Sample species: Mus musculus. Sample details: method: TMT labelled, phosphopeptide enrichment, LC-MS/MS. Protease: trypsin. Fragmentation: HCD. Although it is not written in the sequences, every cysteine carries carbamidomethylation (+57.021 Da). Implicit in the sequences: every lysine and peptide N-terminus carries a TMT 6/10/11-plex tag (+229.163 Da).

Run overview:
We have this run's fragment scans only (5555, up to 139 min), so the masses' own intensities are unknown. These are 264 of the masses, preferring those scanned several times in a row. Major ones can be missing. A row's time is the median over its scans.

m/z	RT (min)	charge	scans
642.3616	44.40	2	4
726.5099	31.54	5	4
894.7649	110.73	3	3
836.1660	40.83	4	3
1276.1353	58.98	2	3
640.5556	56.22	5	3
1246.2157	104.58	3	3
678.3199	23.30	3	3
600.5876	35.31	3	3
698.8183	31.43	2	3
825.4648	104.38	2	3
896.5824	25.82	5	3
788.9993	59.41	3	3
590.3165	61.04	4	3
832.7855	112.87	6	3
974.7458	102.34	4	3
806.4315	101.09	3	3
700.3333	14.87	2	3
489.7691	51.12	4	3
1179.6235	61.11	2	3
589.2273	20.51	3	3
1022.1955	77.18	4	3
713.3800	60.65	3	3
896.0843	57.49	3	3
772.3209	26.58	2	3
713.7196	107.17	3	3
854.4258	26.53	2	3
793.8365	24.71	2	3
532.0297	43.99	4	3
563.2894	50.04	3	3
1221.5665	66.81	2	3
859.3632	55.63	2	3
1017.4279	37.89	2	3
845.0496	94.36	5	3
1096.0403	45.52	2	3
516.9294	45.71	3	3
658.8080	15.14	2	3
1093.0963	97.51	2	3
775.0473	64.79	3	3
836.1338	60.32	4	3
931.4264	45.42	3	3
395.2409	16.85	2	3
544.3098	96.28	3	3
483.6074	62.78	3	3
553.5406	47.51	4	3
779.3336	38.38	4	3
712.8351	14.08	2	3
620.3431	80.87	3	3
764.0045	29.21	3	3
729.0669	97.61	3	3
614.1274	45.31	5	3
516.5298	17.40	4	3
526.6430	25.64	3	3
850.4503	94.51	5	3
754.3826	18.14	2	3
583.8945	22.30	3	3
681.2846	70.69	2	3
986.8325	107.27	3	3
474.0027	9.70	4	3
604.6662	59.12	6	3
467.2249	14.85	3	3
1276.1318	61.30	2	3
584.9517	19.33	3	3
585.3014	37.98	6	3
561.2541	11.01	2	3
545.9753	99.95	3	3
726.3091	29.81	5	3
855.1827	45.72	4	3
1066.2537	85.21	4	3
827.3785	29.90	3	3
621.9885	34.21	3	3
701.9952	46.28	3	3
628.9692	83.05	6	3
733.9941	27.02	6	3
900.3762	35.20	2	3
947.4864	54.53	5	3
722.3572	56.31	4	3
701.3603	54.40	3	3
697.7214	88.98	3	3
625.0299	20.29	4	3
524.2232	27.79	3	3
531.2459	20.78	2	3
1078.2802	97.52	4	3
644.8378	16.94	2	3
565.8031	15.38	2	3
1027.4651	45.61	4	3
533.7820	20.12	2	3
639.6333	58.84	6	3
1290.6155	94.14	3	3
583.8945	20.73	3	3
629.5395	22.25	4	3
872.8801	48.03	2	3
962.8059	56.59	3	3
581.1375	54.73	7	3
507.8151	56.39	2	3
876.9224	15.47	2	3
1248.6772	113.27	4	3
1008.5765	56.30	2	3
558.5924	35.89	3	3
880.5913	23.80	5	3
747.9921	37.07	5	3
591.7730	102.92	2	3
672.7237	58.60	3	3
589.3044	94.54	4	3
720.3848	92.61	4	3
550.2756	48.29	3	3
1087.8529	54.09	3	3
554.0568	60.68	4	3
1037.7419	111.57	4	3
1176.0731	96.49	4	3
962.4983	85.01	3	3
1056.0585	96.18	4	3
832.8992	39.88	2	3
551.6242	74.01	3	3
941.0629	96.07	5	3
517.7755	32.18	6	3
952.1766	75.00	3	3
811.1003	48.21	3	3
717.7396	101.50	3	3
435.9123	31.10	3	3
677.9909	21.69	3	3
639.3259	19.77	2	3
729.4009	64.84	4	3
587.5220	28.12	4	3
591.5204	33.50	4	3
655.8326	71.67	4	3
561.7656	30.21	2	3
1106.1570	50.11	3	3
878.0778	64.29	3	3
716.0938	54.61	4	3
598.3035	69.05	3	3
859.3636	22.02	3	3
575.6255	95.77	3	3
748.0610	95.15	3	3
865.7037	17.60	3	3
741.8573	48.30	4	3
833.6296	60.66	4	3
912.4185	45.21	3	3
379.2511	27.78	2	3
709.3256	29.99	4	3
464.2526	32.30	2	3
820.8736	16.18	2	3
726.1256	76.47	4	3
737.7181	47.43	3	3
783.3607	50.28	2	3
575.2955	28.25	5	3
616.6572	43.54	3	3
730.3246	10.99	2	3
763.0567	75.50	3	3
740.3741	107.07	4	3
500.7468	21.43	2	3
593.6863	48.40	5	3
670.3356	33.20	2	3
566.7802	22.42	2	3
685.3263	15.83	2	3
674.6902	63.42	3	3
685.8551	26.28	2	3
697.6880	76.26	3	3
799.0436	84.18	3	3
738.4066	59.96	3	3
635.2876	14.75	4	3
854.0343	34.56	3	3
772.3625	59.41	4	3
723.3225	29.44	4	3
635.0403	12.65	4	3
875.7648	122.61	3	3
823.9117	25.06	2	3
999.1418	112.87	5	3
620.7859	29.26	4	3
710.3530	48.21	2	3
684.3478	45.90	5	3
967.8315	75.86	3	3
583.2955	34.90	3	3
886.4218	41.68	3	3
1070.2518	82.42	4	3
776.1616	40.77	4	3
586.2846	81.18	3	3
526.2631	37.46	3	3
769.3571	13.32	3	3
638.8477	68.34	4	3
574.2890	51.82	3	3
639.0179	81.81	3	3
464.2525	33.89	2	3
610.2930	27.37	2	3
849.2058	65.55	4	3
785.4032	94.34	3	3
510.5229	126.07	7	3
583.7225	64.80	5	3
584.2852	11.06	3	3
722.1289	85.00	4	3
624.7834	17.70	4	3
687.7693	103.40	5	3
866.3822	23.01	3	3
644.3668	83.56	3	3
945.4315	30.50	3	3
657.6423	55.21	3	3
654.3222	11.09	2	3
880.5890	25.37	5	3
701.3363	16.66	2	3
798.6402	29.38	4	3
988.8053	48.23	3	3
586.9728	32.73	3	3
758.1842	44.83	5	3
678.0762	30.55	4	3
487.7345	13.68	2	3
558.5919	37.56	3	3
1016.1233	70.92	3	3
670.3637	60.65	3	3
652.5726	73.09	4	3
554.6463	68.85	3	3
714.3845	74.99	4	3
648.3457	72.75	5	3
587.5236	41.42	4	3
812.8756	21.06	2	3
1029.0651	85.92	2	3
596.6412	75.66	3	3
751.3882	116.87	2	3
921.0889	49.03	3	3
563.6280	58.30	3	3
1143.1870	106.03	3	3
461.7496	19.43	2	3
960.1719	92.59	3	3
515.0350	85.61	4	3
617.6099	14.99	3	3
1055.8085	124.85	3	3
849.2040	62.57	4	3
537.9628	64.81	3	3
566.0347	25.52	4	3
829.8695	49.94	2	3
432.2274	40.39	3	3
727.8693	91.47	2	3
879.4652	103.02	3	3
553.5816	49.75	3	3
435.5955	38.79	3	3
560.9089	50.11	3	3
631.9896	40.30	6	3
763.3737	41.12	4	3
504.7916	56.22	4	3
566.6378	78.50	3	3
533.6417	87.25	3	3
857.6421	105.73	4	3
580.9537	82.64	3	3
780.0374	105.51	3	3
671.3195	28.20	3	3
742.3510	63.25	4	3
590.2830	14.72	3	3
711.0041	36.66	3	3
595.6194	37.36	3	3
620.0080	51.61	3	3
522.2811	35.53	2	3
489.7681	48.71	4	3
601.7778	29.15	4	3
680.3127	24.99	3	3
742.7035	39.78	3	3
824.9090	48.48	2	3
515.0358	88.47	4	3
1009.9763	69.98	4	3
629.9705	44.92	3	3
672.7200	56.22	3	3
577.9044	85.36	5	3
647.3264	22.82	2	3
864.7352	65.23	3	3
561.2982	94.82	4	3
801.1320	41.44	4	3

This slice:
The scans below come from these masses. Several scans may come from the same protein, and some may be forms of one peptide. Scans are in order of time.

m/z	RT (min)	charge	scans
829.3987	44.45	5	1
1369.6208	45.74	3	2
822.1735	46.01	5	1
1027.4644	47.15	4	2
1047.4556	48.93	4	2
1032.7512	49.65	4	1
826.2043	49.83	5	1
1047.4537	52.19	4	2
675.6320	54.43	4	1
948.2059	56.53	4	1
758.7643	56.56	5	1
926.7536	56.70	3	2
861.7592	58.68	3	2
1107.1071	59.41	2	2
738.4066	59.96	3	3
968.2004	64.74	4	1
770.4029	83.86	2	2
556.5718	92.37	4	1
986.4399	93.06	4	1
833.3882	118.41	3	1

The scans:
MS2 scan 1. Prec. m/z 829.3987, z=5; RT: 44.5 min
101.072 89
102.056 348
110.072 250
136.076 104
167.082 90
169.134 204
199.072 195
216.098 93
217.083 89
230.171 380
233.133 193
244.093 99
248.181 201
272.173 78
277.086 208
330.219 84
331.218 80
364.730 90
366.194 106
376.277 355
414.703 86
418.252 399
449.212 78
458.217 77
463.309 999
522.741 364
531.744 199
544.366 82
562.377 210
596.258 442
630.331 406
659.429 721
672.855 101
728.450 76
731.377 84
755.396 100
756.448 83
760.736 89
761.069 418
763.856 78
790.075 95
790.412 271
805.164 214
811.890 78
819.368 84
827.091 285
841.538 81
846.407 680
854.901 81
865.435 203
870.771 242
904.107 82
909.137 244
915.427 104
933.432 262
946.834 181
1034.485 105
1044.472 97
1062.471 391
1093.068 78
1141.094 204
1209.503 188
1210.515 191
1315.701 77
Suggested sequence: TSPDTDSEM[Oxidation]LIDQSPSDDKGHTEENLS[Phospho]PVSK
Conf.: probable, 85%
Other possibilities: something else (outside chance, 15%)
Source protein: Soluble lamin-associated protein of 75 kDa (Fam169a, Q5XG69)
Assigned peaks: 101.072: immonium Q; 102.056: immonium E; 110.072: immonium H; 199.072: DT-H2O internal; 216.098: QS internal; 217.083: DT internal; 230.171: intact tag; 244.093: DQ internal; 277.086: EM[Oxidation] internal; 330.219: y4++; 331.218: b1+; 364.730: y5-H3PO4++; 376.277: y1+; 418.252: b2+; 463.309: y2+; 544.366: y3-H2O+; 562.377: y3+; 630.331: b4+; 659.429: y4+; 728.450: y5-H3PO4+; 731.377: b5+; 841.538: y6-H3PO4+; 846.407: b6+; 915.427: b7-H2O+; 933.432: b7+; 1034.485: a8+; 1044.472: b8-H2O+; 1062.471: b8+; 1209.503: b9+; 1210.515: b9+ M+1

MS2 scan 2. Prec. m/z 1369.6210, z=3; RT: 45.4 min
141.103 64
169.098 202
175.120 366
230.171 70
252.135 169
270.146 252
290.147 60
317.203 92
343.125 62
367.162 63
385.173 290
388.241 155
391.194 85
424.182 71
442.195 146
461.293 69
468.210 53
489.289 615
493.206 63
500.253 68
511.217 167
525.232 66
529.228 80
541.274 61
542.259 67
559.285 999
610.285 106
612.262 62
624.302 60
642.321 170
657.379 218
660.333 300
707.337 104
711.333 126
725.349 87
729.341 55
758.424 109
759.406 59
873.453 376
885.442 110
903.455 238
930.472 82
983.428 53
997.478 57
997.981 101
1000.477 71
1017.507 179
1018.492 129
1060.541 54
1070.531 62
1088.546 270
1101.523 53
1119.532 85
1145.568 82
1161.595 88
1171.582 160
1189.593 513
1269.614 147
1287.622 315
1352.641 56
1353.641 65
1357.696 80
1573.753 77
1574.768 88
Suggested sequence: SATPATDGSATPATDGSVT[Phospho]PATDGSIT[Phospho]PATDGSVTPATDR
Conf.: outside chance, 35%
Other possibilities: SATPATDGSATPATDGSVTPATDGS[Phospho]IT[Phospho]PATDGSVTPATDR (outside chance, 10%); SATPATDGSATPATDGSVTPAT[Phospho]DGSIT[Phospho]PATDGSVTPATDR (outside chance, 10%); SATPATDGSATPATDGS[Phospho]VTPATDGSIT[Phospho]PATDGSVTPATDR (outside chance, 10%); something else (outside chance, 35%)
These differ only in where the modification sits.
Source protein: CaM kinase-like vesicle-associated protein (Camkv, Q3UHL1), if the peptide is right
Assigned peaks (best match): 141.103: PA-CO internal; 169.098: PA internal; 175.120: y1+; 230.171: intact tag; 252.135: ATP-H2O internal; 270.146: ATP internal; 290.147: y2+; 317.203: b1+; 385.173: PATD internal; 388.241: b2+; 391.194: y3+; 442.195: PATDG internal; 461.293: a3+; 489.289: b3+; 529.228: PATDGS internal; 541.274: y5-H2O+; 542.259: y5-NH3+; 559.285: y5+; 642.321: y6-H2O+; 657.379: b5+; 660.333: y6+; 758.424: b6+; 759.406: y7+; 873.453: b7+; 885.442: y9-H2O+; 903.455: y9+; 930.472: b8+; 1000.477: y10-H2O+; 1017.507: b9+; 1018.492: y10+; 1070.531: b10-H2O+; 1088.546: b10+; 1101.523: y11-H2O+; 1119.532: y11+; 1161.595: a11+; 1171.582: b11-H2O+; 1189.593: b11+; 1269.614: y13-H2O+; 1287.622: y13+; 1357.696: b13+; 1573.753: b15+; 1574.768: b15+ M+1

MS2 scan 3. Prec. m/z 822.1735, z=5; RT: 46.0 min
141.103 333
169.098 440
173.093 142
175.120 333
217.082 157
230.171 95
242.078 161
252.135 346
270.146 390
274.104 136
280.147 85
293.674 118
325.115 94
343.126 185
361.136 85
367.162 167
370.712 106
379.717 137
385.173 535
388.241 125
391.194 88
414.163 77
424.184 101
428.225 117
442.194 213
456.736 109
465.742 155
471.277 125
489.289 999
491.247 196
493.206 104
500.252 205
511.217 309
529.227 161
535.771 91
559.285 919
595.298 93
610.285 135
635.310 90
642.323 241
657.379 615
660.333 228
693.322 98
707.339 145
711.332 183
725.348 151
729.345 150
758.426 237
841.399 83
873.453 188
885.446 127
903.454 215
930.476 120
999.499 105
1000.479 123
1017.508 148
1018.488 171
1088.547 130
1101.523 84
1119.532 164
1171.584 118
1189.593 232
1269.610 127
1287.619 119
Suggested sequence: SATPATDGSATPATDGSVT[Phospho]PATDGSIT[Phospho]PATDGSVTPATDR
Conf.: outside chance, 20%
Other possibilities: SATPATDGSATPATDGSVTPATDGSIT[Phospho]PAT[Phospho]DGSVTPATDR (outside chance, 10%); SATPATDGSATPATDGSVT[Phospho]PATDGSITPAT[Phospho]DGSVTPATDR (outside chance, 5%); SATPATDGSATPATDGS[Phospho]VTPATDGSIT[Phospho]PATDGSVTPATDR (outside chance, 5%); something else (uncertain, 60%)
These differ only in where the modification sits.
Source protein: CaM kinase-like vesicle-associated protein (Camkv, Q3UHL1), if the peptide is right
Assigned peaks (best match): 141.103: PA-CO internal; 169.098: PA internal; 173.093: AT internal; 175.120: y1+; 217.082: TD internal; 230.171: intact tag; 252.135: ATP-H2O internal; 270.146: ATP internal; 274.104: TDG internal; 280.147: y5++; 361.136: TDGS internal; 385.173: PATD internal; 388.241: b2+; 391.194: y3+; 442.194: PATDG internal; 471.277: b3-H2O+; 489.289: b3+; 529.227: PATDGS internal; 559.285: y5+; 635.310: y13-H2O++; 642.323: y6-H2O+; 657.379: b5+; 660.333: y6+; 758.426: b6+; 873.453: b7+; 885.446: y9-H2O+; 903.454: y9+; 930.476: b8+; 999.499: b9-H2O+; 1000.479: y10-H2O+; 1017.508: b9+; 1018.488: y10+; 1088.547: b10+; 1101.523: y11-H2O+; 1119.532: y11+; 1171.584: b11-H2O+; 1189.593: b11+; 1269.610: y13-H2O+; 1287.619: y13+

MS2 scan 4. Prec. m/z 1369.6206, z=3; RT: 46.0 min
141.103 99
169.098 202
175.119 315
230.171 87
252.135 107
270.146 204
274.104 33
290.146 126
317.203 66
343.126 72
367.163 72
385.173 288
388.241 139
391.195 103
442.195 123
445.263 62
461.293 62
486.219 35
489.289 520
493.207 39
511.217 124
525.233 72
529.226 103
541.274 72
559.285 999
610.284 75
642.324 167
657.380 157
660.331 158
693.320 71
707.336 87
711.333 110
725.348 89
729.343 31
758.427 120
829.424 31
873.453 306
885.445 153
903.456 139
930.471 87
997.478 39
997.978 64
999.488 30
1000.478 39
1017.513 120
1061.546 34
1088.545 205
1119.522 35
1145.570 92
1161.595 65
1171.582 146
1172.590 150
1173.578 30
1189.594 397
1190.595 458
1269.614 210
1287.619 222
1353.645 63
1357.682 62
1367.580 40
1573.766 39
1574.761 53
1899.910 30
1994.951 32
Suggested sequence: SATPATDGSATPATDGSVT[Phospho]PATDGSIT[Phospho]PATDGSVTPATDR
Conf.: outside chance, 35%
Other possibilities: SATPATDGSATPATDGS[Phospho]VTPATDGSIT[Phospho]PATDGSVTPATDR (outside chance, 10%); SATPATDGSATPATDGSVT[Phospho]PATDGS[Phospho]ITPATDGSVTPATDR (outside chance, 5%); SATPATDGSATPATDGSVTPATDGS[Phospho]IT[Phospho]PATDGSVTPATDR (outside chance, 5%); something else (uncertain, 45%)
These differ only in where the modification sits.
Source protein: CaM kinase-like vesicle-associated protein (Camkv, Q3UHL1), if the peptide is right
Assigned peaks (best match): 141.103: PA-CO internal; 169.098: PA internal; 175.119: y1+; 230.171: intact tag; 252.135: ATP-H2O internal; 270.146: ATP internal; 274.104: TDG internal; 290.146: y2+; 317.203: b1+; 385.173: PATD internal; 388.241: b2+; 391.195: y3+; 442.195: PATDG internal; 461.293: a3+; 489.289: b3+; 529.226: PATDGS internal; 541.274: y5-H2O+; 559.285: y5+; 642.324: y6-H2O+; 657.380: b5+; 660.331: y6+; 758.427: b6+; 873.453: b7+; 885.445: y9-H2O+; 903.456: y9+; 930.471: b8+; 999.488: b9-H2O+; 1000.478: y10-H2O+; 1017.513: b9+; 1088.545: b10+; 1119.522: y11+; 1161.595: a11+; 1171.582: b11-H2O+; 1172.590: b11-H2O+ M+1; 1189.594: b11+; 1190.595: b11+ M+1; 1269.614: y13-H2O+; 1287.619: y13+; 1357.682: b13+; 1573.766: b15+; 1574.761: b15+ M+1; 1899.910: b19-H3PO4+

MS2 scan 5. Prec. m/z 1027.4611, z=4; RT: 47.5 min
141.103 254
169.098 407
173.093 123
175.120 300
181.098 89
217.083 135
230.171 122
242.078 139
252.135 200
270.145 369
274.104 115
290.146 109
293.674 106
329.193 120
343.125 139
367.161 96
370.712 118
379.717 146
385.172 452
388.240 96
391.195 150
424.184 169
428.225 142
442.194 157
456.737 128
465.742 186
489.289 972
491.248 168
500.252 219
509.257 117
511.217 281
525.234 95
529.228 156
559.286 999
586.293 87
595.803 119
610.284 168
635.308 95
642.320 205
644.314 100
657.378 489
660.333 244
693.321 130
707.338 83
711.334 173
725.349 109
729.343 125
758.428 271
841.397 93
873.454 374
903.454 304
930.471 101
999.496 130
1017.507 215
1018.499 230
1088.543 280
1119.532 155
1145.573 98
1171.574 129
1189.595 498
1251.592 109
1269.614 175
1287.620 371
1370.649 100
Suggested sequence: SATPATDGSATPATDGSVT[Phospho]PATDGSIT[Phospho]PATDGSVTPATDR
Conf.: outside chance, 30%
Other possibilities: SATPATDGSATPATDGS[Phospho]VTPATDGSIT[Phospho]PATDGSVTPATDR (outside chance, 10%); SATPATDGSATPAT[Phospho]DGSVTPATDGSIT[Phospho]PATDGSVTPATDR (outside chance, 10%); SATPATDGSATPATDGSVTPATDGS[Phospho]IT[Phospho]PATDGSVTPATDR (outside chance, 5%); something else (uncertain, 45%)
These differ only in where the modification sits.
Source protein: CaM kinase-like vesicle-associated protein (Camkv, Q3UHL1), if the peptide is right
Assigned peaks (best match): 141.103: PA-CO internal; 169.098: PA internal; 173.093: AT internal; 175.120: y1+; 217.083: TD internal; 230.171: intact tag; 252.135: ATP-H2O internal; 270.145: ATP internal; 274.104: TDG internal; 290.146: y2+; 385.172: PATD internal; 388.240: b2+; 391.195: y3+; 442.194: PATDG internal; 489.289: b3+; 529.228: PATDGS internal; 559.286: y5+; 635.308: y13-H2O++; 642.320: y6-H2O+; 644.314: y13++; 657.378: b5+; 660.333: y6+; 758.428: b6+; 873.454: b7+; 903.454: y9+; 930.471: b8+; 999.496: b9-H2O+; 1017.507: b9+; 1088.543: b10+; 1119.532: y11+; 1171.574: b11-H2O+; 1189.595: b11+; 1269.614: y13-H2O+; 1287.620: y13+; 1370.649: y14-H3PO4+

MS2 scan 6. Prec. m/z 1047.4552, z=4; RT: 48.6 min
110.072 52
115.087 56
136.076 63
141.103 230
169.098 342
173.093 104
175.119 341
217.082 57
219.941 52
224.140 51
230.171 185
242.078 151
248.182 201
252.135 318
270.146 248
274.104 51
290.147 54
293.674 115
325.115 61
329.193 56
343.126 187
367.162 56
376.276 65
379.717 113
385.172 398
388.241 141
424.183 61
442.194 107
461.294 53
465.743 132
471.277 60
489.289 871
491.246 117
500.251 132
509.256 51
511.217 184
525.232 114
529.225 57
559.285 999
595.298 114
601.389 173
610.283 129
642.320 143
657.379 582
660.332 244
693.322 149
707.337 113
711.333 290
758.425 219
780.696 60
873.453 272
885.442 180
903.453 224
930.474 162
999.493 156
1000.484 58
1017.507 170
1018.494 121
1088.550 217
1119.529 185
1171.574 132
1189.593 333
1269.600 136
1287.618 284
Suggested sequence: SATPATDGSATPATDGSVT[Phospho]PATDGS[Phospho]IT[Phospho]PATDGSVTPATDR
Conf.: outside chance, 25%
Other possibilities: SATPATDGSATPATDGSVT[Phospho]PAT[Phospho]DGSIT[Phospho]PATDGSVTPATDR (outside chance, 20%); SATPATDGSATPATDGS[Phospho]VTPATDGS[Phospho]IT[Phospho]PATDGSVTPATDR (outside chance, 10%); SATPATDGSATPAT[Phospho]DGSVTPATDGS[Phospho]IT[Phospho]PATDGSVTPATDR (outside chance, 5%); something else (uncertain, 40%)
These differ only in where the modification sits.
Source protein: CaM kinase-like vesicle-associated protein (Camkv, Q3UHL1), if the peptide is right
Assigned peaks (best match): 141.103: PA-CO internal; 169.098: PA internal; 173.093: AT internal; 175.119: y1+; 217.082: TD internal; 230.171: intact tag; 252.135: ATP-H2O internal; 270.146: ATP internal; 274.104: TDG internal; 290.147: y2+; 385.172: PATD internal; 388.241: b2+; 442.194: PATDG internal; 461.294: a3+; 471.277: b3-H2O+; 489.289: b3+; 529.225: PATDGS internal; 559.285: y5+; 642.320: y6-H2O+; 657.379: b5+; 660.332: y6+; 758.425: b6+; 873.453: b7+; 885.442: y9-H2O+; 903.453: y9+; 930.474: b8+; 999.493: b9-H2O+; 1017.507: b9+; 1088.550: b10+; 1119.529: y11+; 1171.574: b11-H2O+; 1189.593: b11+; 1269.600: y13-H2O+; 1287.618: y13+

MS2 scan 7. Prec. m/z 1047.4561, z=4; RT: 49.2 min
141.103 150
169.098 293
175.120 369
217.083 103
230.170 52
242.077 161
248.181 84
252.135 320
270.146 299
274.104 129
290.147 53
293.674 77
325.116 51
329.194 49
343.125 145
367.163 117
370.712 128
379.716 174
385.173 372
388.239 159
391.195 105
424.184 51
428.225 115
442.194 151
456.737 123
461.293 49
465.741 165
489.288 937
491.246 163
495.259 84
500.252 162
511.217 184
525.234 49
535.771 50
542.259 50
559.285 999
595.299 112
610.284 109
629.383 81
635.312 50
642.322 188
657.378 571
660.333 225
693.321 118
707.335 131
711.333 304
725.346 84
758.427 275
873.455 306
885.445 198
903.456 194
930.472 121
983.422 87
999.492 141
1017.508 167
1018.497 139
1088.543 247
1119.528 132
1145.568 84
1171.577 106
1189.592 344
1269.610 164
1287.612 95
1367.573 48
Suggested sequence: SATPATDGSATPATDGS[Phospho]VT[Phospho]PATDGSIT[Phospho]PATDGSVTPATDR
Conf.: outside chance, 15%
Other possibilities: SATPATDGSATPAT[Phospho]DGSVT[Phospho]PATDGSIT[Phospho]PATDGSVTPATDR (outside chance, 10%); SATPATDGSATPATDGS[Phospho]VT[Phospho]PATDGSITPATDGS[Phospho]VTPATDR (outside chance, 5%); SATPATDGSATPATDGS[Phospho]VT[Phospho]PATDGSITPAT[Phospho]DGSVTPATDR (outside chance, 5%); something else (favoured, 65%)
These differ only in where the modification sits.
Source protein: CaM kinase-like vesicle-associated protein (Camkv, Q3UHL1), if the peptide is right
Assigned peaks (best match): 141.103: PA-CO internal; 169.098: PA internal; 175.120: y1+; 217.083: TD internal; 230.170: intact tag; 252.135: ATP-H2O internal; 270.146: ATP internal; 274.104: TDG internal; 290.147: y2+; 385.173: PATD internal; 388.239: b2+; 391.195: y3+; 442.194: PATDG internal; 461.293: a3+; 489.288: b3+; 542.259: y5-NH3+; 559.285: y5+; 629.383: a5+; 635.312: y13-H2O++; 642.322: y6-H2O+; 657.378: b5+; 660.333: y6+; 758.427: b6+; 873.455: b7+; 885.445: y9-H2O+; 903.456: y9+; 930.472: b8+; 999.492: b9-H2O+; 1017.508: b9+; 1088.543: b10+; 1119.528: y11+; 1171.577: b11-H2O+; 1189.592: b11+; 1269.610: y13-H2O+; 1287.612: y13+

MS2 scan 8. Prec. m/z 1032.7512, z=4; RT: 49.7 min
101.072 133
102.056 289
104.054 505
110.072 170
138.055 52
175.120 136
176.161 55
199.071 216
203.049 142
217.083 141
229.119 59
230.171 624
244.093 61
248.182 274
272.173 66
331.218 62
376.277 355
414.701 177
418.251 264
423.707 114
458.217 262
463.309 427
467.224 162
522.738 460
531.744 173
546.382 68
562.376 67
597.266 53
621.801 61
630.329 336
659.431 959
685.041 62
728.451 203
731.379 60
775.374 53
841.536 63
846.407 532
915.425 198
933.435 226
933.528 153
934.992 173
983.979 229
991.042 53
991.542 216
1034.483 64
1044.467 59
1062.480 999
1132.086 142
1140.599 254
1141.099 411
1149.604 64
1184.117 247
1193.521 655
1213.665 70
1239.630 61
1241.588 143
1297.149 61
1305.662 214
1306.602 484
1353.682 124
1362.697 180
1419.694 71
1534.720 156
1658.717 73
Suggested sequence: TSPDTDSEMLIDQSPSDDKGHTEENLS[Phospho]PVSK as its M+1 isotope
Conf.: secure, 99%
Source protein: Soluble lamin-associated protein of 75 kDa (Fam169a, Q5XG69)
Assigned peaks: 101.072: immonium Q; 102.056: immonium E; 104.054: immonium M; 110.072: immonium H; 199.071: DT-H2O internal; 217.083: DT internal; 229.119: ID internal; 230.171: intact tag; 244.093: DQ internal; 331.218: b1+; 376.277: y1+; 418.251: b2+; 463.309: y2+; 562.376: y3+; 630.329: b4+; 659.431: y4+; 728.451: y5-H3PO4+; 731.379: b5+; 775.374: y11++; 841.536: y6-H3PO4+; 846.407: b6+; 915.425: b7-H2O+; 933.435: b7+; 933.528: y13-H3PO4++; 991.042: y14-H3PO4++; 991.542: y14-H3PO4++ M+1; 1034.483: a8+; 1044.467: b8-H2O+; 1062.480: b8+; 1140.599: y17-H3PO4++; 1141.099: y17-H3PO4++ M+1; 1184.117: y18-H3PO4++; 1193.521: b9+; 1213.665: y9-H3PO4+; 1305.662: y20-H3PO4++; 1306.602: b10+; 1419.694: b11+; 1534.720: b12+

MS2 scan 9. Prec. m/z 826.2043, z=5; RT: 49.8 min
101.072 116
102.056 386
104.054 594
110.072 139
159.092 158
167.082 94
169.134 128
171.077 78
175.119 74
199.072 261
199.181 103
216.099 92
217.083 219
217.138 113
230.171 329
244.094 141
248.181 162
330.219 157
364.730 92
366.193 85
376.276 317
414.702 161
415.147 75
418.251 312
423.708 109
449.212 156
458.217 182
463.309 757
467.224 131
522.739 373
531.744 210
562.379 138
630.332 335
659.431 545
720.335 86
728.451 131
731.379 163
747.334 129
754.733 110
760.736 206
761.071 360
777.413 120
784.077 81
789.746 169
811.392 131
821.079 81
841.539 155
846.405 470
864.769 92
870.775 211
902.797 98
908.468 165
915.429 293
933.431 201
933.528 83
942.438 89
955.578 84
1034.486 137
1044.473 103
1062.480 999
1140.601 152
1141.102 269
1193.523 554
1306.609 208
Against scan 1, this peptide measures about 15.97 Da lighter. Recurring here: scan 1's b6+, b7+, b8+, y1+, y2+, y3+, y4+ and y4++. Moved by the same mass: scan 1's b9+ to 1193.523.
Suggested sequence: TSPDTDSEMLIDQSPSDDKGHTEENLS[Phospho]PVSK
Conf.: secure, 99%
Source protein: Soluble lamin-associated protein of 75 kDa (Fam169a, Q5XG69)
Assigned peaks: 101.072: immonium Q; 102.056: immonium E; 104.054: immonium M; 110.072: immonium H; 199.072: DT-H2O internal; 216.099: QS internal; 217.083: DT internal; 230.171: intact tag; 244.094: DQ internal; 330.219: y4++; 364.730: y5-H3PO4++; 376.276: y1+; 415.147: PSDD internal; 418.251: b2+; 463.309: y2+; 562.379: y3+; 630.332: b4+; 659.431: y4+; 728.451: y5-H3PO4+; 731.379: b5+; 841.539: y6-H3PO4+; 846.405: b6+; 915.429: b7-H2O+; 933.431: b7+; 933.528: y13-H3PO4++; 955.578: y7-H3PO4+; 1034.486: a8+; 1044.473: b8-H2O+; 1062.480: b8+; 1140.601: y17-H3PO4++; 1141.102: y17-H3PO4++ M+1; 1193.523: b9+; 1306.609: b10+

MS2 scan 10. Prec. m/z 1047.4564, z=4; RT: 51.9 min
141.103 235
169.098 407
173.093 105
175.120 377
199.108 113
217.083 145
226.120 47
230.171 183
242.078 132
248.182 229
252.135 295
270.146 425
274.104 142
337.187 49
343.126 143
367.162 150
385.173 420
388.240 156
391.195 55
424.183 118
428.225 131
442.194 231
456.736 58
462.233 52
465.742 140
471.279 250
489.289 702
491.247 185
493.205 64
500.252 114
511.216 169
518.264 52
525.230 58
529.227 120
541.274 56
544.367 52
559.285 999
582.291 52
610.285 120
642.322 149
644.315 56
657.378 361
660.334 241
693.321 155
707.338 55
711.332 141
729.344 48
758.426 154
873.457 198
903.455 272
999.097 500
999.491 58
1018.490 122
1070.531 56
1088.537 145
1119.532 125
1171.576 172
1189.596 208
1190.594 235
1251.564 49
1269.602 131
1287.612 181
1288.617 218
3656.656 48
Suggested sequence: SATPATDGSATPATDGS[Phospho]VT[Phospho]PATDGSIT[Phospho]PATDGSVTPATDR
Conf.: outside chance, 25%
Other possibilities: SATPATDGSATPAT[Phospho]DGSVT[Phospho]PATDGSIT[Phospho]PATDGSVTPATDR (outside chance, 20%); SATPATDGSATPATDGS[Phospho]VT[Phospho]PATDGS[Phospho]ITPATDGSVTPATDR (outside chance, 5%); SATPATDGSATPAT[Phospho]DGS[Phospho]VTPATDGSIT[Phospho]PATDGSVTPATDR (outside chance, 5%); something else (uncertain, 45%)
These differ only in where the modification sits.
Source protein: CaM kinase-like vesicle-associated protein (Camkv, Q3UHL1), if the peptide is right
Assigned peaks (best match): 141.103: PA-CO internal; 169.098: PA internal; 173.093: AT internal; 175.120: y1+; 199.108: TP internal; 217.083: TD internal; 230.171: intact tag; 252.135: ATP-H2O internal; 270.146: ATP internal; 274.104: TDG internal; 385.173: PATD internal; 388.240: b2+; 391.195: y3+; 442.194: PATDG internal; 462.233: y4+; 471.279: b3-H2O+; 489.289: b3+; 529.227: PATDGS internal; 541.274: y5-H2O+; 559.285: y5+; 642.322: y6-H2O+; 644.315: y13++; 657.378: b5+; 660.334: y6+; 758.426: b6+; 873.457: b7+; 903.455: y9+; 999.491: b9-H2O+; 1018.490: y10+; 1070.531: b10-H2O+; 1088.537: b10+; 1119.532: y11+; 1171.576: b11-H2O+; 1189.596: b11+; 1190.594: b11+ M+1; 1269.602: y13-H2O+; 1287.612: y13+; 1288.617: y13+ M+1

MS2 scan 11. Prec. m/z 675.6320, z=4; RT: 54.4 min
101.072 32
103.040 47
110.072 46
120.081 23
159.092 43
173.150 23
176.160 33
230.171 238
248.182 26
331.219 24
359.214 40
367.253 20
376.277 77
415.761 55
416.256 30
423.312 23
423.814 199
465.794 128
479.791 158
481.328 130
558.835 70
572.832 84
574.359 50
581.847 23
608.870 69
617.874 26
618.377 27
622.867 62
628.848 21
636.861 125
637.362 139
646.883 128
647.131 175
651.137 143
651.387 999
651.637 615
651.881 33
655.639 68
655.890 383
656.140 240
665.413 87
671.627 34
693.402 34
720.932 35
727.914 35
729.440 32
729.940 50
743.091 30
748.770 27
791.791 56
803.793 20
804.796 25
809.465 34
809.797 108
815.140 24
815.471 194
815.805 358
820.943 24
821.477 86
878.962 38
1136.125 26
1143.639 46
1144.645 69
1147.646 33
Suggested sequence: EKNQWQLS[Phospho]ADDLKK
Conf.: secure, 99%
Source protein: 2',3'-cyclic-nucleotide 3'-phosphodiesterase (Cnp, P16330)
Assigned peaks: 101.072: immonium Q; 159.092: immonium W; 230.171: intact tag; 331.219: a1+; 359.214: b1+; 376.277: y1+; 415.761: b3++; 423.814: y3++; 479.791: b4++; 481.328: y4++; 572.832: b5++; 574.359: y6++; 608.870: y7-H3PO4++; 636.861: b6++; 637.362: b6++ M+1; 651.137: precursor-H3PO4++++; 665.413: y8-H3PO4++; 693.402: b7++; 727.914: b8-H3PO4++; 729.440: y9-H3PO4++; 729.940: y9-H3PO4++ M+1; 820.943: b10-H3PO4++; 1144.645: b5+

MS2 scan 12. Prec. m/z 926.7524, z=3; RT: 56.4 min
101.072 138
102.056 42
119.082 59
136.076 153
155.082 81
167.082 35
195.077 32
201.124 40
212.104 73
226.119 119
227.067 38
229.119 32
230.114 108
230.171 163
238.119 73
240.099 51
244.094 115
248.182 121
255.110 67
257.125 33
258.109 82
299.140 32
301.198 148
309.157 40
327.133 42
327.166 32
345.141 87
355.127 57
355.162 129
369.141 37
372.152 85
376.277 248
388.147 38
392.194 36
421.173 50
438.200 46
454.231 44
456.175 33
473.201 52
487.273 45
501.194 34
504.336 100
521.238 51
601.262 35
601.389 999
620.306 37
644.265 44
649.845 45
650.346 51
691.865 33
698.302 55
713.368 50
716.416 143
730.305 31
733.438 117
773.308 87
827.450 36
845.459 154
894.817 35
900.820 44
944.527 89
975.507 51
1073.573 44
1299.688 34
Suggested sequence: unknown

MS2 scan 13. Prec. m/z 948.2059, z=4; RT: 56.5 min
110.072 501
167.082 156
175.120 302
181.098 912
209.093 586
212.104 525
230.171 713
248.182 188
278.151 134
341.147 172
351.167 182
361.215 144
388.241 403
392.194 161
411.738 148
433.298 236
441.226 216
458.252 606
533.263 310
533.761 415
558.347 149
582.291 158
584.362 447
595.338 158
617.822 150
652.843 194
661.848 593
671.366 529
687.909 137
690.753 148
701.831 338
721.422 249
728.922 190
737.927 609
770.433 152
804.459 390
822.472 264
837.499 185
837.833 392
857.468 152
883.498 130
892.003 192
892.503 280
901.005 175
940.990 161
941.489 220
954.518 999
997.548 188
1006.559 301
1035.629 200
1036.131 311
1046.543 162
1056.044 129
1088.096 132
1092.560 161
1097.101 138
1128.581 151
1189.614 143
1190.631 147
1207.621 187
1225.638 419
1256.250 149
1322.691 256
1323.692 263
Suggested sequence: GTPVHTPKES[Phospho]PAGT[Phospho]PNPT[Phospho]PPSSPSVGGVPWR
Conf.: probable, 95%
Source protein: Serine/threonine-protein kinase BRSK2 (Brsk2, Q69Z98)
Assigned peaks: 110.072: immonium H; 175.120: y1+; 212.104: PN internal; 230.171: intact tag; 361.215: b5++; 388.241: b2+; 411.738: b6++; 441.226: y3-NH3+; 458.252: y3+; 584.362: b4+; 652.843: y13-H2O++; 661.848: y13++; 671.366: y6+; 721.422: b5+; 737.927: b10-H3PO4++; 770.433: y7+; 804.459: b6-H2O+; 822.472: b6+; 857.468: y8+; 940.990: b14-H3PO4++; 941.489: b14-H3PO4++ M+1; 954.518: y9+; 1046.543: b16-H3PO4++; 1128.581: y11+; 1207.621: y12-H2O+; 1225.638: y12+; 1322.691: y13+; 1323.692: y13+ M+1

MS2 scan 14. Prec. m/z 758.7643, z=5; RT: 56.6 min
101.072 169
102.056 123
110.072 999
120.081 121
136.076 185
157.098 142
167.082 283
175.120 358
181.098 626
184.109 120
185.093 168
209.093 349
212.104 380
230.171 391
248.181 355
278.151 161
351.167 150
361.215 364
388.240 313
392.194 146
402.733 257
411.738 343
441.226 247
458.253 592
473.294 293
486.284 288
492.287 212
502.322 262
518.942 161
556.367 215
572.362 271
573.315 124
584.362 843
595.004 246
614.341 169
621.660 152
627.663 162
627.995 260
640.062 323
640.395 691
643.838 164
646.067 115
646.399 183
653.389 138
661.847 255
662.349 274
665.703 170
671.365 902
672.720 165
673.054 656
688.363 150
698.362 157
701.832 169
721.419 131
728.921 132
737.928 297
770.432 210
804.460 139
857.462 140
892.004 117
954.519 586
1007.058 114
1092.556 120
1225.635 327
Suggested sequence: GTPVHT[Phospho]PKESPAGT[Phospho]PNPT[Phospho]PPSSPSVGGVPWR
Conf.: outside chance, 30%
Other possibilities: GTPVHTPKES[Phospho]PAGT[Phospho]PNPT[Phospho]PPSSPSVGGVPWR (outside chance, 30%); GTPVHT[Phospho]PKES[Phospho]PAGT[Phospho]PNPTPPSSPSVGGVPWR (outside chance, 10%); GTPVHT[Phospho]PKES[Phospho]PAGTPNPT[Phospho]PPSSPSVGGVPWR (outside chance, 5%); something else (outside chance, 25%)
These differ only in where the modification sits.
Source protein: Serine/threonine-protein kinase BRSK2 (Brsk2, Q69Z98), if the peptide is right
Assigned peaks (best match): 102.056: immonium E; 110.072: immonium H; 157.098: VG internal; 167.082: SP-H2O internal; 175.120: y1+; 184.109: PN-CO internal; 185.093: SP internal; 212.104: PN internal; 230.171: intact tag; 361.215: b5++; 388.240: b2+; 402.733: b6-H3PO4++; 441.226: y3-NH3+; 458.253: y3+; 556.367: a4+; 584.362: b4+; 614.341: y5+; 661.847: y13++; 662.349: y13++ M+1; 671.365: y6+; 721.419: b5+; 737.928: b10-H3PO4++; 770.432: y7+; 804.460: b6-H3PO4+; 857.462: y8+; 954.519: y9+; 1225.635: y12+

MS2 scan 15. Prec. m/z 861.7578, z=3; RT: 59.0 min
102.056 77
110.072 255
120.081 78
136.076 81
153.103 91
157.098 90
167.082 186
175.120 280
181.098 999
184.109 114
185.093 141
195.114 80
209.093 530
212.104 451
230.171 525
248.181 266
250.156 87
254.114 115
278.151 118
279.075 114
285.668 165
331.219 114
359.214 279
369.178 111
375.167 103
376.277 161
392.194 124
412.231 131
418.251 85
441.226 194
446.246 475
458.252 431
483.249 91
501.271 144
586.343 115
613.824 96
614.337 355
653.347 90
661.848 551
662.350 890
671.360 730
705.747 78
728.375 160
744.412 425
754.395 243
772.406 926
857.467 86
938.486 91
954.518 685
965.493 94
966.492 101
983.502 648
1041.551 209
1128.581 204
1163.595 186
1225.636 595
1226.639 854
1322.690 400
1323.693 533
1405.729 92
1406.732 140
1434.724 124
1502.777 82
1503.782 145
Compared with scan 13, this peptide measures about 1206.54 Da lighter. The peaks in common include scan 13's y1+, y3+, y8+, y9+, y11+, y12+, y13+ and y13++.
Suggested sequence: ESPAGTPNPT[Phospho]PPSSPSVGGVPWR
Conf.: probable, 95%
Source protein: Serine/threonine-protein kinase BRSK2 (Brsk2, Q69Z98)
Assigned peaks: 102.056: immonium E; 157.098: VG internal; 167.082: SP-H2O internal; 175.120: y1+; 184.109: PN-CO internal; 185.093: SP internal; 195.114: PP internal; 212.104: PN internal; 230.171: intact tag; 279.075: PT[Phospho] internal; 331.219: a1+; 359.214: b1+; 369.178: PPSS internal; 418.251: a2+; 441.226: y3-NH3+; 446.246: b2+; 458.252: y3+; 586.343: a4+; 614.337: b4+; 653.347: b5-H2O+; 661.848: y13++; 662.350: y13++ M+1; 671.360: b5+; 744.412: a6+; 754.395: b6-H2O+; 772.406: b6+; 857.467: y8+; 954.518: y9+; 965.493: b8-H2O+; 966.492: b8-H2O+ M+1; 983.502: b8+; 1041.551: y10+; 1128.581: y11+; 1163.595: b10-H3PO4+; 1225.636: y12+; 1226.639: y12+ M+1; 1322.690: y13+; 1323.693: y13+ M+1; 1405.729: y14-H3PO4+; 1406.732: y14-H3PO4+ M+1; 1502.777: y15-H3PO4+; 1503.782: y15-H3PO4+ M+1

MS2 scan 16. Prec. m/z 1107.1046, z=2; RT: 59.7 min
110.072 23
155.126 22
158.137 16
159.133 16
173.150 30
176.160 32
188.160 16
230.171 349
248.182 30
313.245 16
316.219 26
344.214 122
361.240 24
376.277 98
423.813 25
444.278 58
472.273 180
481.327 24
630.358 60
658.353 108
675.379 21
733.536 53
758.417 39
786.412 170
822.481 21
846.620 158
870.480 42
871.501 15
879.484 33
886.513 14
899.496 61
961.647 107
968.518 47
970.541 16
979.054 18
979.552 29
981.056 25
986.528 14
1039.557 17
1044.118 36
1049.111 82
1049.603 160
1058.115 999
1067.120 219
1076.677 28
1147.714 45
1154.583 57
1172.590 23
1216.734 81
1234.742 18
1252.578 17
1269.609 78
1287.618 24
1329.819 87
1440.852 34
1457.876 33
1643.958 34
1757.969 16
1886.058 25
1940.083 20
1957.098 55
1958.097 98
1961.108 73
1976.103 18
Suggested sequence: NQWQLS[Phospho]ADDLKK
Conf.: secure, 99%
Source protein: 2',3'-cyclic-nucleotide 3'-phosphodiesterase (Cnp, P16330)
Assigned peaks: 230.171: intact tag; 316.219: a1+; 344.214: b1+; 376.277: y1+; 444.278: a2+; 472.273: b2+; 630.358: a3+; 658.353: b3+; 733.536: y2+; 758.417: a4+; 786.412: b4+; 822.481: y10-H3PO4++; 846.620: y3+; 870.480: b11-H3PO4++; 871.501: a5+; 886.513: y11-H3PO4++; 899.496: b5+; 961.647: y4+; 968.518: b6-H3PO4+; 1039.557: b7-H3PO4+; 1058.115: precursor-H3PO4++; 1076.677: y5+; 1147.714: y6+; 1154.583: b8-H3PO4+; 1216.734: y7-H3PO4+; 1269.609: b9-H3PO4+; 1329.819: y8-H3PO4+; 1457.876: y9-H3PO4+; 1643.958: y10-H3PO4+

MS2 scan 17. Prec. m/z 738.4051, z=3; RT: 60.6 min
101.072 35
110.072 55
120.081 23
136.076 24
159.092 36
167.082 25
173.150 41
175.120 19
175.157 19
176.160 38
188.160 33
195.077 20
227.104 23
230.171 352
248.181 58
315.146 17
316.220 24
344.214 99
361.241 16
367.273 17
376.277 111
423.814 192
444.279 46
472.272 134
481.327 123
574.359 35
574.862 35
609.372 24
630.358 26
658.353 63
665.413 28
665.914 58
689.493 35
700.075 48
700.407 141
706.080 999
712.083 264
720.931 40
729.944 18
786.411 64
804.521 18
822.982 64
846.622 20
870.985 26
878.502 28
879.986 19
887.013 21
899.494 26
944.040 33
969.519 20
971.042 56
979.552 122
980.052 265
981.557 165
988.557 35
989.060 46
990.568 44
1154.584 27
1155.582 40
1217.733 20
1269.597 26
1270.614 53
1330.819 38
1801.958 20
The same neutral mass as scan 16, at another charge. Shared peaks include scan 16's b1+, b2+, b3+, b4+, b5+, y1+ and y3+.
Suggested sequence: NQWQLS[Phospho]ADDLKK
Conf.: secure, 99%
Source protein: 2',3'-cyclic-nucleotide 3'-phosphodiesterase (Cnp, P16330)
Assigned peaks: 101.072: immonium Q; 159.092: immonium W; 230.171: intact tag; 316.220: a1+; 344.214: b1+; 367.273: y2++; 376.277: y1+; 423.814: y3++; 444.279: a2+; 472.272: b2+; 481.327: y4++; 574.359: y6++; 574.862: y6++ M+1; 630.358: a3+; 658.353: b3+; 665.413: y8-H3PO4++; 786.411: b4+; 846.622: y3+; 899.494: b5+; 1154.584: b8-H3PO4+

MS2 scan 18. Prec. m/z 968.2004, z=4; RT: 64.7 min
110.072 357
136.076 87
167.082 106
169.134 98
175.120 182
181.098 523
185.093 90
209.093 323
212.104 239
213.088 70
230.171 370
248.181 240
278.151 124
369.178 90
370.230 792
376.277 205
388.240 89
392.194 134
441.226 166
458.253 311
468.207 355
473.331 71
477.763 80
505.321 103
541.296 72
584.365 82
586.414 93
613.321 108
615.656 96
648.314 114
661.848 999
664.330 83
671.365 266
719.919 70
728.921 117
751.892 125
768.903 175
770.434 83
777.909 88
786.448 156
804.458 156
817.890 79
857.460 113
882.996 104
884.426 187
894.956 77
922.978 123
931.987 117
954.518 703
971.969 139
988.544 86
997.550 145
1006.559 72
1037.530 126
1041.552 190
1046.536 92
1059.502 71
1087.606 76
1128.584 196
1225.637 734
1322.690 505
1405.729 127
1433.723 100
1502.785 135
Compared with scan 13, this peptide measures about 79.98 Da heavier. Recurring here: scan 13's y6+, y7+, y8+, y9+, y11+, y12+, y13+ and y13++. Shifted by that mass: that scan's b2+ to 468.207, b4+ to 664.330.
Suggested sequence: GT[Phospho]PVHTPKES[Phospho]PAGT[Phospho]PNPT[Phospho]PPSSPSVGGVPWR
Conf.: uncertain, 50%
Other possibilities: GT[Phospho]PVHT[Phospho]PKESPAGT[Phospho]PNPT[Phospho]PPSSPSVGGVPWR (outside chance, 25%); GT[Phospho]PVHT[Phospho]PKES[Phospho]PAGTPNPT[Phospho]PPSSPSVGGVPWR (outside chance, 20%)
These differ only in where the modification sits.
Source protein: Serine/threonine-protein kinase BRSK2 (Brsk2, Q69Z98)
Assigned peaks (best match): 110.072: immonium H; 167.082: PS-H2O internal; 175.120: y1+; 185.093: PS internal; 212.104: PN internal; 230.171: intact tag; 369.178: PPSS internal; 370.230: b2-H3PO4+; 392.194: b5-H2O++; 441.226: y3-NH3+; 458.253: y3+; 468.207: b2+; 477.763: y9++; 584.365: PKE internal; 613.321: y12++; 661.848: y13++; 664.330: b4+; 671.365: y6+; 751.892: y15-H3PO4++; 770.434: y7+; 777.909: b10-H3PO4++; 804.458: b6-H3PO4+; 817.890: b10-H2O++; 857.460: y8+; 884.426: b6-H2O+; 954.518: y9+; 1041.552: y10+; 1128.584: y11+; 1225.637: y12+; 1322.690: y13+; 1405.729: y14-H3PO4+; 1502.785: y15-H3PO4+

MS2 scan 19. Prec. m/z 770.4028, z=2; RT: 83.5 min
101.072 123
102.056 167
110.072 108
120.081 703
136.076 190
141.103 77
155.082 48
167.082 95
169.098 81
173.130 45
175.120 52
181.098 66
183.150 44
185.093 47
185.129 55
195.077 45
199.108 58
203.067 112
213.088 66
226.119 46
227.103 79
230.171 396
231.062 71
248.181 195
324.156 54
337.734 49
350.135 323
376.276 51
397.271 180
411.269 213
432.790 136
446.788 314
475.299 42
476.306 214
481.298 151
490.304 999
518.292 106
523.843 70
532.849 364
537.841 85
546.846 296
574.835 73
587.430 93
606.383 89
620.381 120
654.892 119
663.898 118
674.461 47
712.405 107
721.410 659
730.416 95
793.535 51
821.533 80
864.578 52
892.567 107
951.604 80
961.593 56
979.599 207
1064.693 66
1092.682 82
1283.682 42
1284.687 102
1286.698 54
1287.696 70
Suggested sequence: KSFASLFS[Phospho]D
Conf.: secure, 99%
Source protein: Synapsin-1 (Syn1, O88935) (or a close relative)
Assigned peaks: 120.081: immonium F; 203.067: y2-H3PO4+; 230.171: intact tag; 350.135: y3-H3PO4+; 446.788: b4++; 481.298: b5-H2O++; 490.304: b5++; 537.841: b6-H2O++; 546.846: b6++; 587.430: b1+; 620.381: b7++; 654.892: b8-H3PO4++; 674.461: b2+; 721.410: precursor-H3PO4++; 793.535: a3+; 821.533: b3+; 864.578: a4+; 892.567: b4+; 951.604: a5+; 961.593: b5-H2O+; 979.599: b5+; 1064.693: a6+; 1092.682: b6+

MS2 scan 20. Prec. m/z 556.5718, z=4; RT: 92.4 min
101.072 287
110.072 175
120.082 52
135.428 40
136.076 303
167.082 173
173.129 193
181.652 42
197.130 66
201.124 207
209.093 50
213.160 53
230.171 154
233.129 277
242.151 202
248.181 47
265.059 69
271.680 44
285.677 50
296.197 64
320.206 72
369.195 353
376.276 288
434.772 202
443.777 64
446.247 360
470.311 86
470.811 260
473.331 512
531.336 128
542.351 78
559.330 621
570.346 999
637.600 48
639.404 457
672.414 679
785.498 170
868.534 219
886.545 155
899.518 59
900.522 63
Suggested sequence: ESILLTVIQPYPS[Phospho]PK
Conf.: secure, 99%
Source protein: FERM and PDZ domain-containing protein 4 (Frmpd4, A2AFR3)
Assigned peaks: 101.072: immonium Q; 136.076: immonium Y; 173.129: SI-CO internal; 201.124: SI internal; 213.160: VI internal; 230.171: intact tag; 242.151: IQ internal; 265.059: PS[Phospho] internal; 271.680: y3-H3PO4++; 320.206: y4-H3PO4++; 369.195: y4++; 376.276: y1+; 446.247: b2+; 473.331: y2+; 531.336: a3+; 542.351: y3-H3PO4+; 559.330: b3+; 639.404: y4-H3PO4+; 672.414: b4+; 785.498: b5+; 868.534: b6-H2O+; 886.545: b6+; 899.518: y6-H3PO4+; 900.522: y6-H3PO4+ M+1

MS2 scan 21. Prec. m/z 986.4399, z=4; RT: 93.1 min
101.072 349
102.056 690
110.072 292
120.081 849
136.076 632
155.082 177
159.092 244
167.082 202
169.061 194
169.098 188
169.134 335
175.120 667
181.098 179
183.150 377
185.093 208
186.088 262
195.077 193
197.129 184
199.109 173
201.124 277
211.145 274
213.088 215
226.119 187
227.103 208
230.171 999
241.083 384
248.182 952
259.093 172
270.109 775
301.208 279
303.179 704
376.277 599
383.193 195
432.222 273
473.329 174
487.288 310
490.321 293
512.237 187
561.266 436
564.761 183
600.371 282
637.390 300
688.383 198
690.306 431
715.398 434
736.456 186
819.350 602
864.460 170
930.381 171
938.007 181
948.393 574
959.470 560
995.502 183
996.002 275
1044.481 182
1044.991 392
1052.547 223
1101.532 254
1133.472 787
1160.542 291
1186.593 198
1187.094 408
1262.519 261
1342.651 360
Suggested sequence: AWLDEDSNLS[Phospho]PS[Phospho]PLRDLPGDLEGQEEEEEQR
Conf.: probable, 90%
Other possibilities: AWLDEDS[Phospho]NLSPS[Phospho]PLRDLPGDLEGQEEEEEQR (outside chance, 5%)
These differ only in where the modification sits.
Source protein: INO80 complex subunit B (Ino80b, Q99PT3)
Assigned peaks (best match): 101.072: immonium Q; 102.056: immonium E; 159.092: immonium W; 175.120: y1+; 230.171: intact tag; 270.109: PGD internal; 301.208: b1+; 303.179: y2+; 383.193: DLPG internal; 432.222: y3+; 487.288: b2+; 512.237: PGDLE internal; 561.266: y4+; 600.371: b3+; 690.306: y5+; 715.398: b4+; 819.350: y6+; 930.381: y7-H2O+; 948.393: y7+; 959.470: b6+; 1044.481: b16-H3PO4++; 1044.991: b16-H3PO4++ M+1; 1133.472: y9+; 1160.542: b8+; 1262.519: y10+; 1342.651: b10-H3PO4+

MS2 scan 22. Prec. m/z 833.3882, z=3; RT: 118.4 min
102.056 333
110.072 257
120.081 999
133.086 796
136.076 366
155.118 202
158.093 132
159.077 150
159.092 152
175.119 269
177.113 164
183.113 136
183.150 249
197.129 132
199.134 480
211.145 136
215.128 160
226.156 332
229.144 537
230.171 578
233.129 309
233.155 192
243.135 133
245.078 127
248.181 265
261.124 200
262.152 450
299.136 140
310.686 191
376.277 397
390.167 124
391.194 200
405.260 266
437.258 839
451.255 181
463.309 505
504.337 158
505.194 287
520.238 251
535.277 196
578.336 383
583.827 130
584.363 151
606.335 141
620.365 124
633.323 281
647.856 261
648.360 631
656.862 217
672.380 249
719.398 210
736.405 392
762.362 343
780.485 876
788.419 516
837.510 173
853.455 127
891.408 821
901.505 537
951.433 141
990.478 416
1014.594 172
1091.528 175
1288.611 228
Suggested sequence: AM[Oxidation]SIAS[Phospho]ILT[Phospho]NTVEELEESR
Conf.: probable, 95%
Other possibilities: AM[Oxidation]SIAS[Phospho]ILTNT[Phospho]VEELEESR (outside chance, 5%)
These differ only in where the modification sits.
Source protein: Sodium channel protein type 1 subunit alpha (Scn1a, A2APX8)
Assigned peaks (best match): 102.056: immonium E; 158.093: y1-NH3+; 175.119: y1+; 230.171: intact tag; 262.152: y2+; 391.194: y3+; 520.238: y4+; 535.277: b3+; 584.363: b4-CH4SO+; 620.365: a4+; 633.323: y5+; 648.360: b4+; 719.398: b5+; 762.362: y6+; 788.419: b6-H3PO4+; 891.408: y7+; 901.505: b7-H3PO4+; 990.478: y8+; 1014.594: b8-H3PO4+; 1091.528: y9+; 1288.611: y11-H3PO4+

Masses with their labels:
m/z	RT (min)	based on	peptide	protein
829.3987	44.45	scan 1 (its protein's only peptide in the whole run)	TSPDTDSEM[Oxidation]LIDQSPSDDKGHTEENLS[Phospho]PVSK	Fam169a (rests on one peptide)
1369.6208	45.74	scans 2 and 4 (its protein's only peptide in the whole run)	SATPATDGSATPATDGSVT[Phospho]PATDGSIT[Phospho]PATDGSVTPATDR (only a guess)	Camkv, if the peptide is right (rests on one peptide)
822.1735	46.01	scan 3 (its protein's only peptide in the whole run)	SATPATDGSATPATDGSVT[Phospho]PATDGSIT[Phospho]PATDGSVTPATDR (only a guess)	Camkv, if the peptide is right (rests on one peptide)
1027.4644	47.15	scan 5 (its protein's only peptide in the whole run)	SATPATDGSATPATDGSVT[Phospho]PATDGSIT[Phospho]PATDGSVTPATDR (only a guess)	Camkv, if the peptide is right (rests on one peptide)
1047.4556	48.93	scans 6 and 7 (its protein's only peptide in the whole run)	SATPATDGSATPATDGSVT[Phospho]PATDGS[Phospho]IT[Phospho]PATDGSVTPATDR (only a guess)	Camkv, if the peptide is right (rests on one peptide)
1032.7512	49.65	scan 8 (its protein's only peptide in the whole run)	TSPDTDSEMLIDQSPSDDKGHTEENLS[Phospho]PVSK as its M+1 isotope	Fam169a (rests on one peptide)
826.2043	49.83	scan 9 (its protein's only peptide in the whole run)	TSPDTDSEMLIDQSPSDDKGHTEENLS[Phospho]PVSK	Fam169a (rests on one peptide)
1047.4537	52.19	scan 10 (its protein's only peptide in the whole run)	SATPATDGSATPATDGS[Phospho]VT[Phospho]PATDGSIT[Phospho]PATDGSVTPATDR (only a guess)	Camkv, if the peptide is right (rests on one peptide)
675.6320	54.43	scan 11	EKNQWQLS[Phospho]ADDLKK	Cnp
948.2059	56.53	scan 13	GTPVHTPKES[Phospho]PAGT[Phospho]PNPT[Phospho]PPSSPSVGGVPWR	Brsk2
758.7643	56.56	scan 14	GTPVHT[Phospho]PKESPAGT[Phospho]PNPT[Phospho]PPSSPSVGGVPWR (only a guess)	Brsk2, if the peptide is right
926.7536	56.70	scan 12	unassigned	-
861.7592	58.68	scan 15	ESPAGTPNPT[Phospho]PPSSPSVGGVPWR	Brsk2
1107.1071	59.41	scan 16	NQWQLS[Phospho]ADDLKK	Cnp
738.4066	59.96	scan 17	NQWQLS[Phospho]ADDLKK	Cnp
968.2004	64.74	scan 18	GT[Phospho]PVHTPKES[Phospho]PAGT[Phospho]PNPT[Phospho]PPSSPSVGGVPWR (site uncertain)	Brsk2
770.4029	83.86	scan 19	KSFASLFS[Phospho]D	Syn1 (or a close relative)
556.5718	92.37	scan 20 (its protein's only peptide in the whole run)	ESILLTVIQPYPS[Phospho]PK	Frmpd4 (rests on one peptide)
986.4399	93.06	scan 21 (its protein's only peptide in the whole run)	AWLDEDSNLS[Phospho]PS[Phospho]PLRDLPGDLEGQEEEEEQR (site uncertain)	Ino80b (rests on one peptide)
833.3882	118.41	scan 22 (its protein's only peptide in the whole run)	AM[Oxidation]SIAS[Phospho]ILT[Phospho]NTVEELEESR (site uncertain)	Scn1a (rests on one peptide)

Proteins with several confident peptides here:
- Scans 11, 16 and 17: 2 peptides of 2',3'-cyclic-nucleotide 3'-phosphodiesterase (Cnp, P16330). These scans cover residues 162-175 of its 420 residues.
- Scans 13, 15 and 18: 2 peptides of Serine/threonine-protein kinase BRSK2 (Brsk2, Q69Z98). These scans cover residues 447-477 of its 735 residues. Scan 14 may belong here too.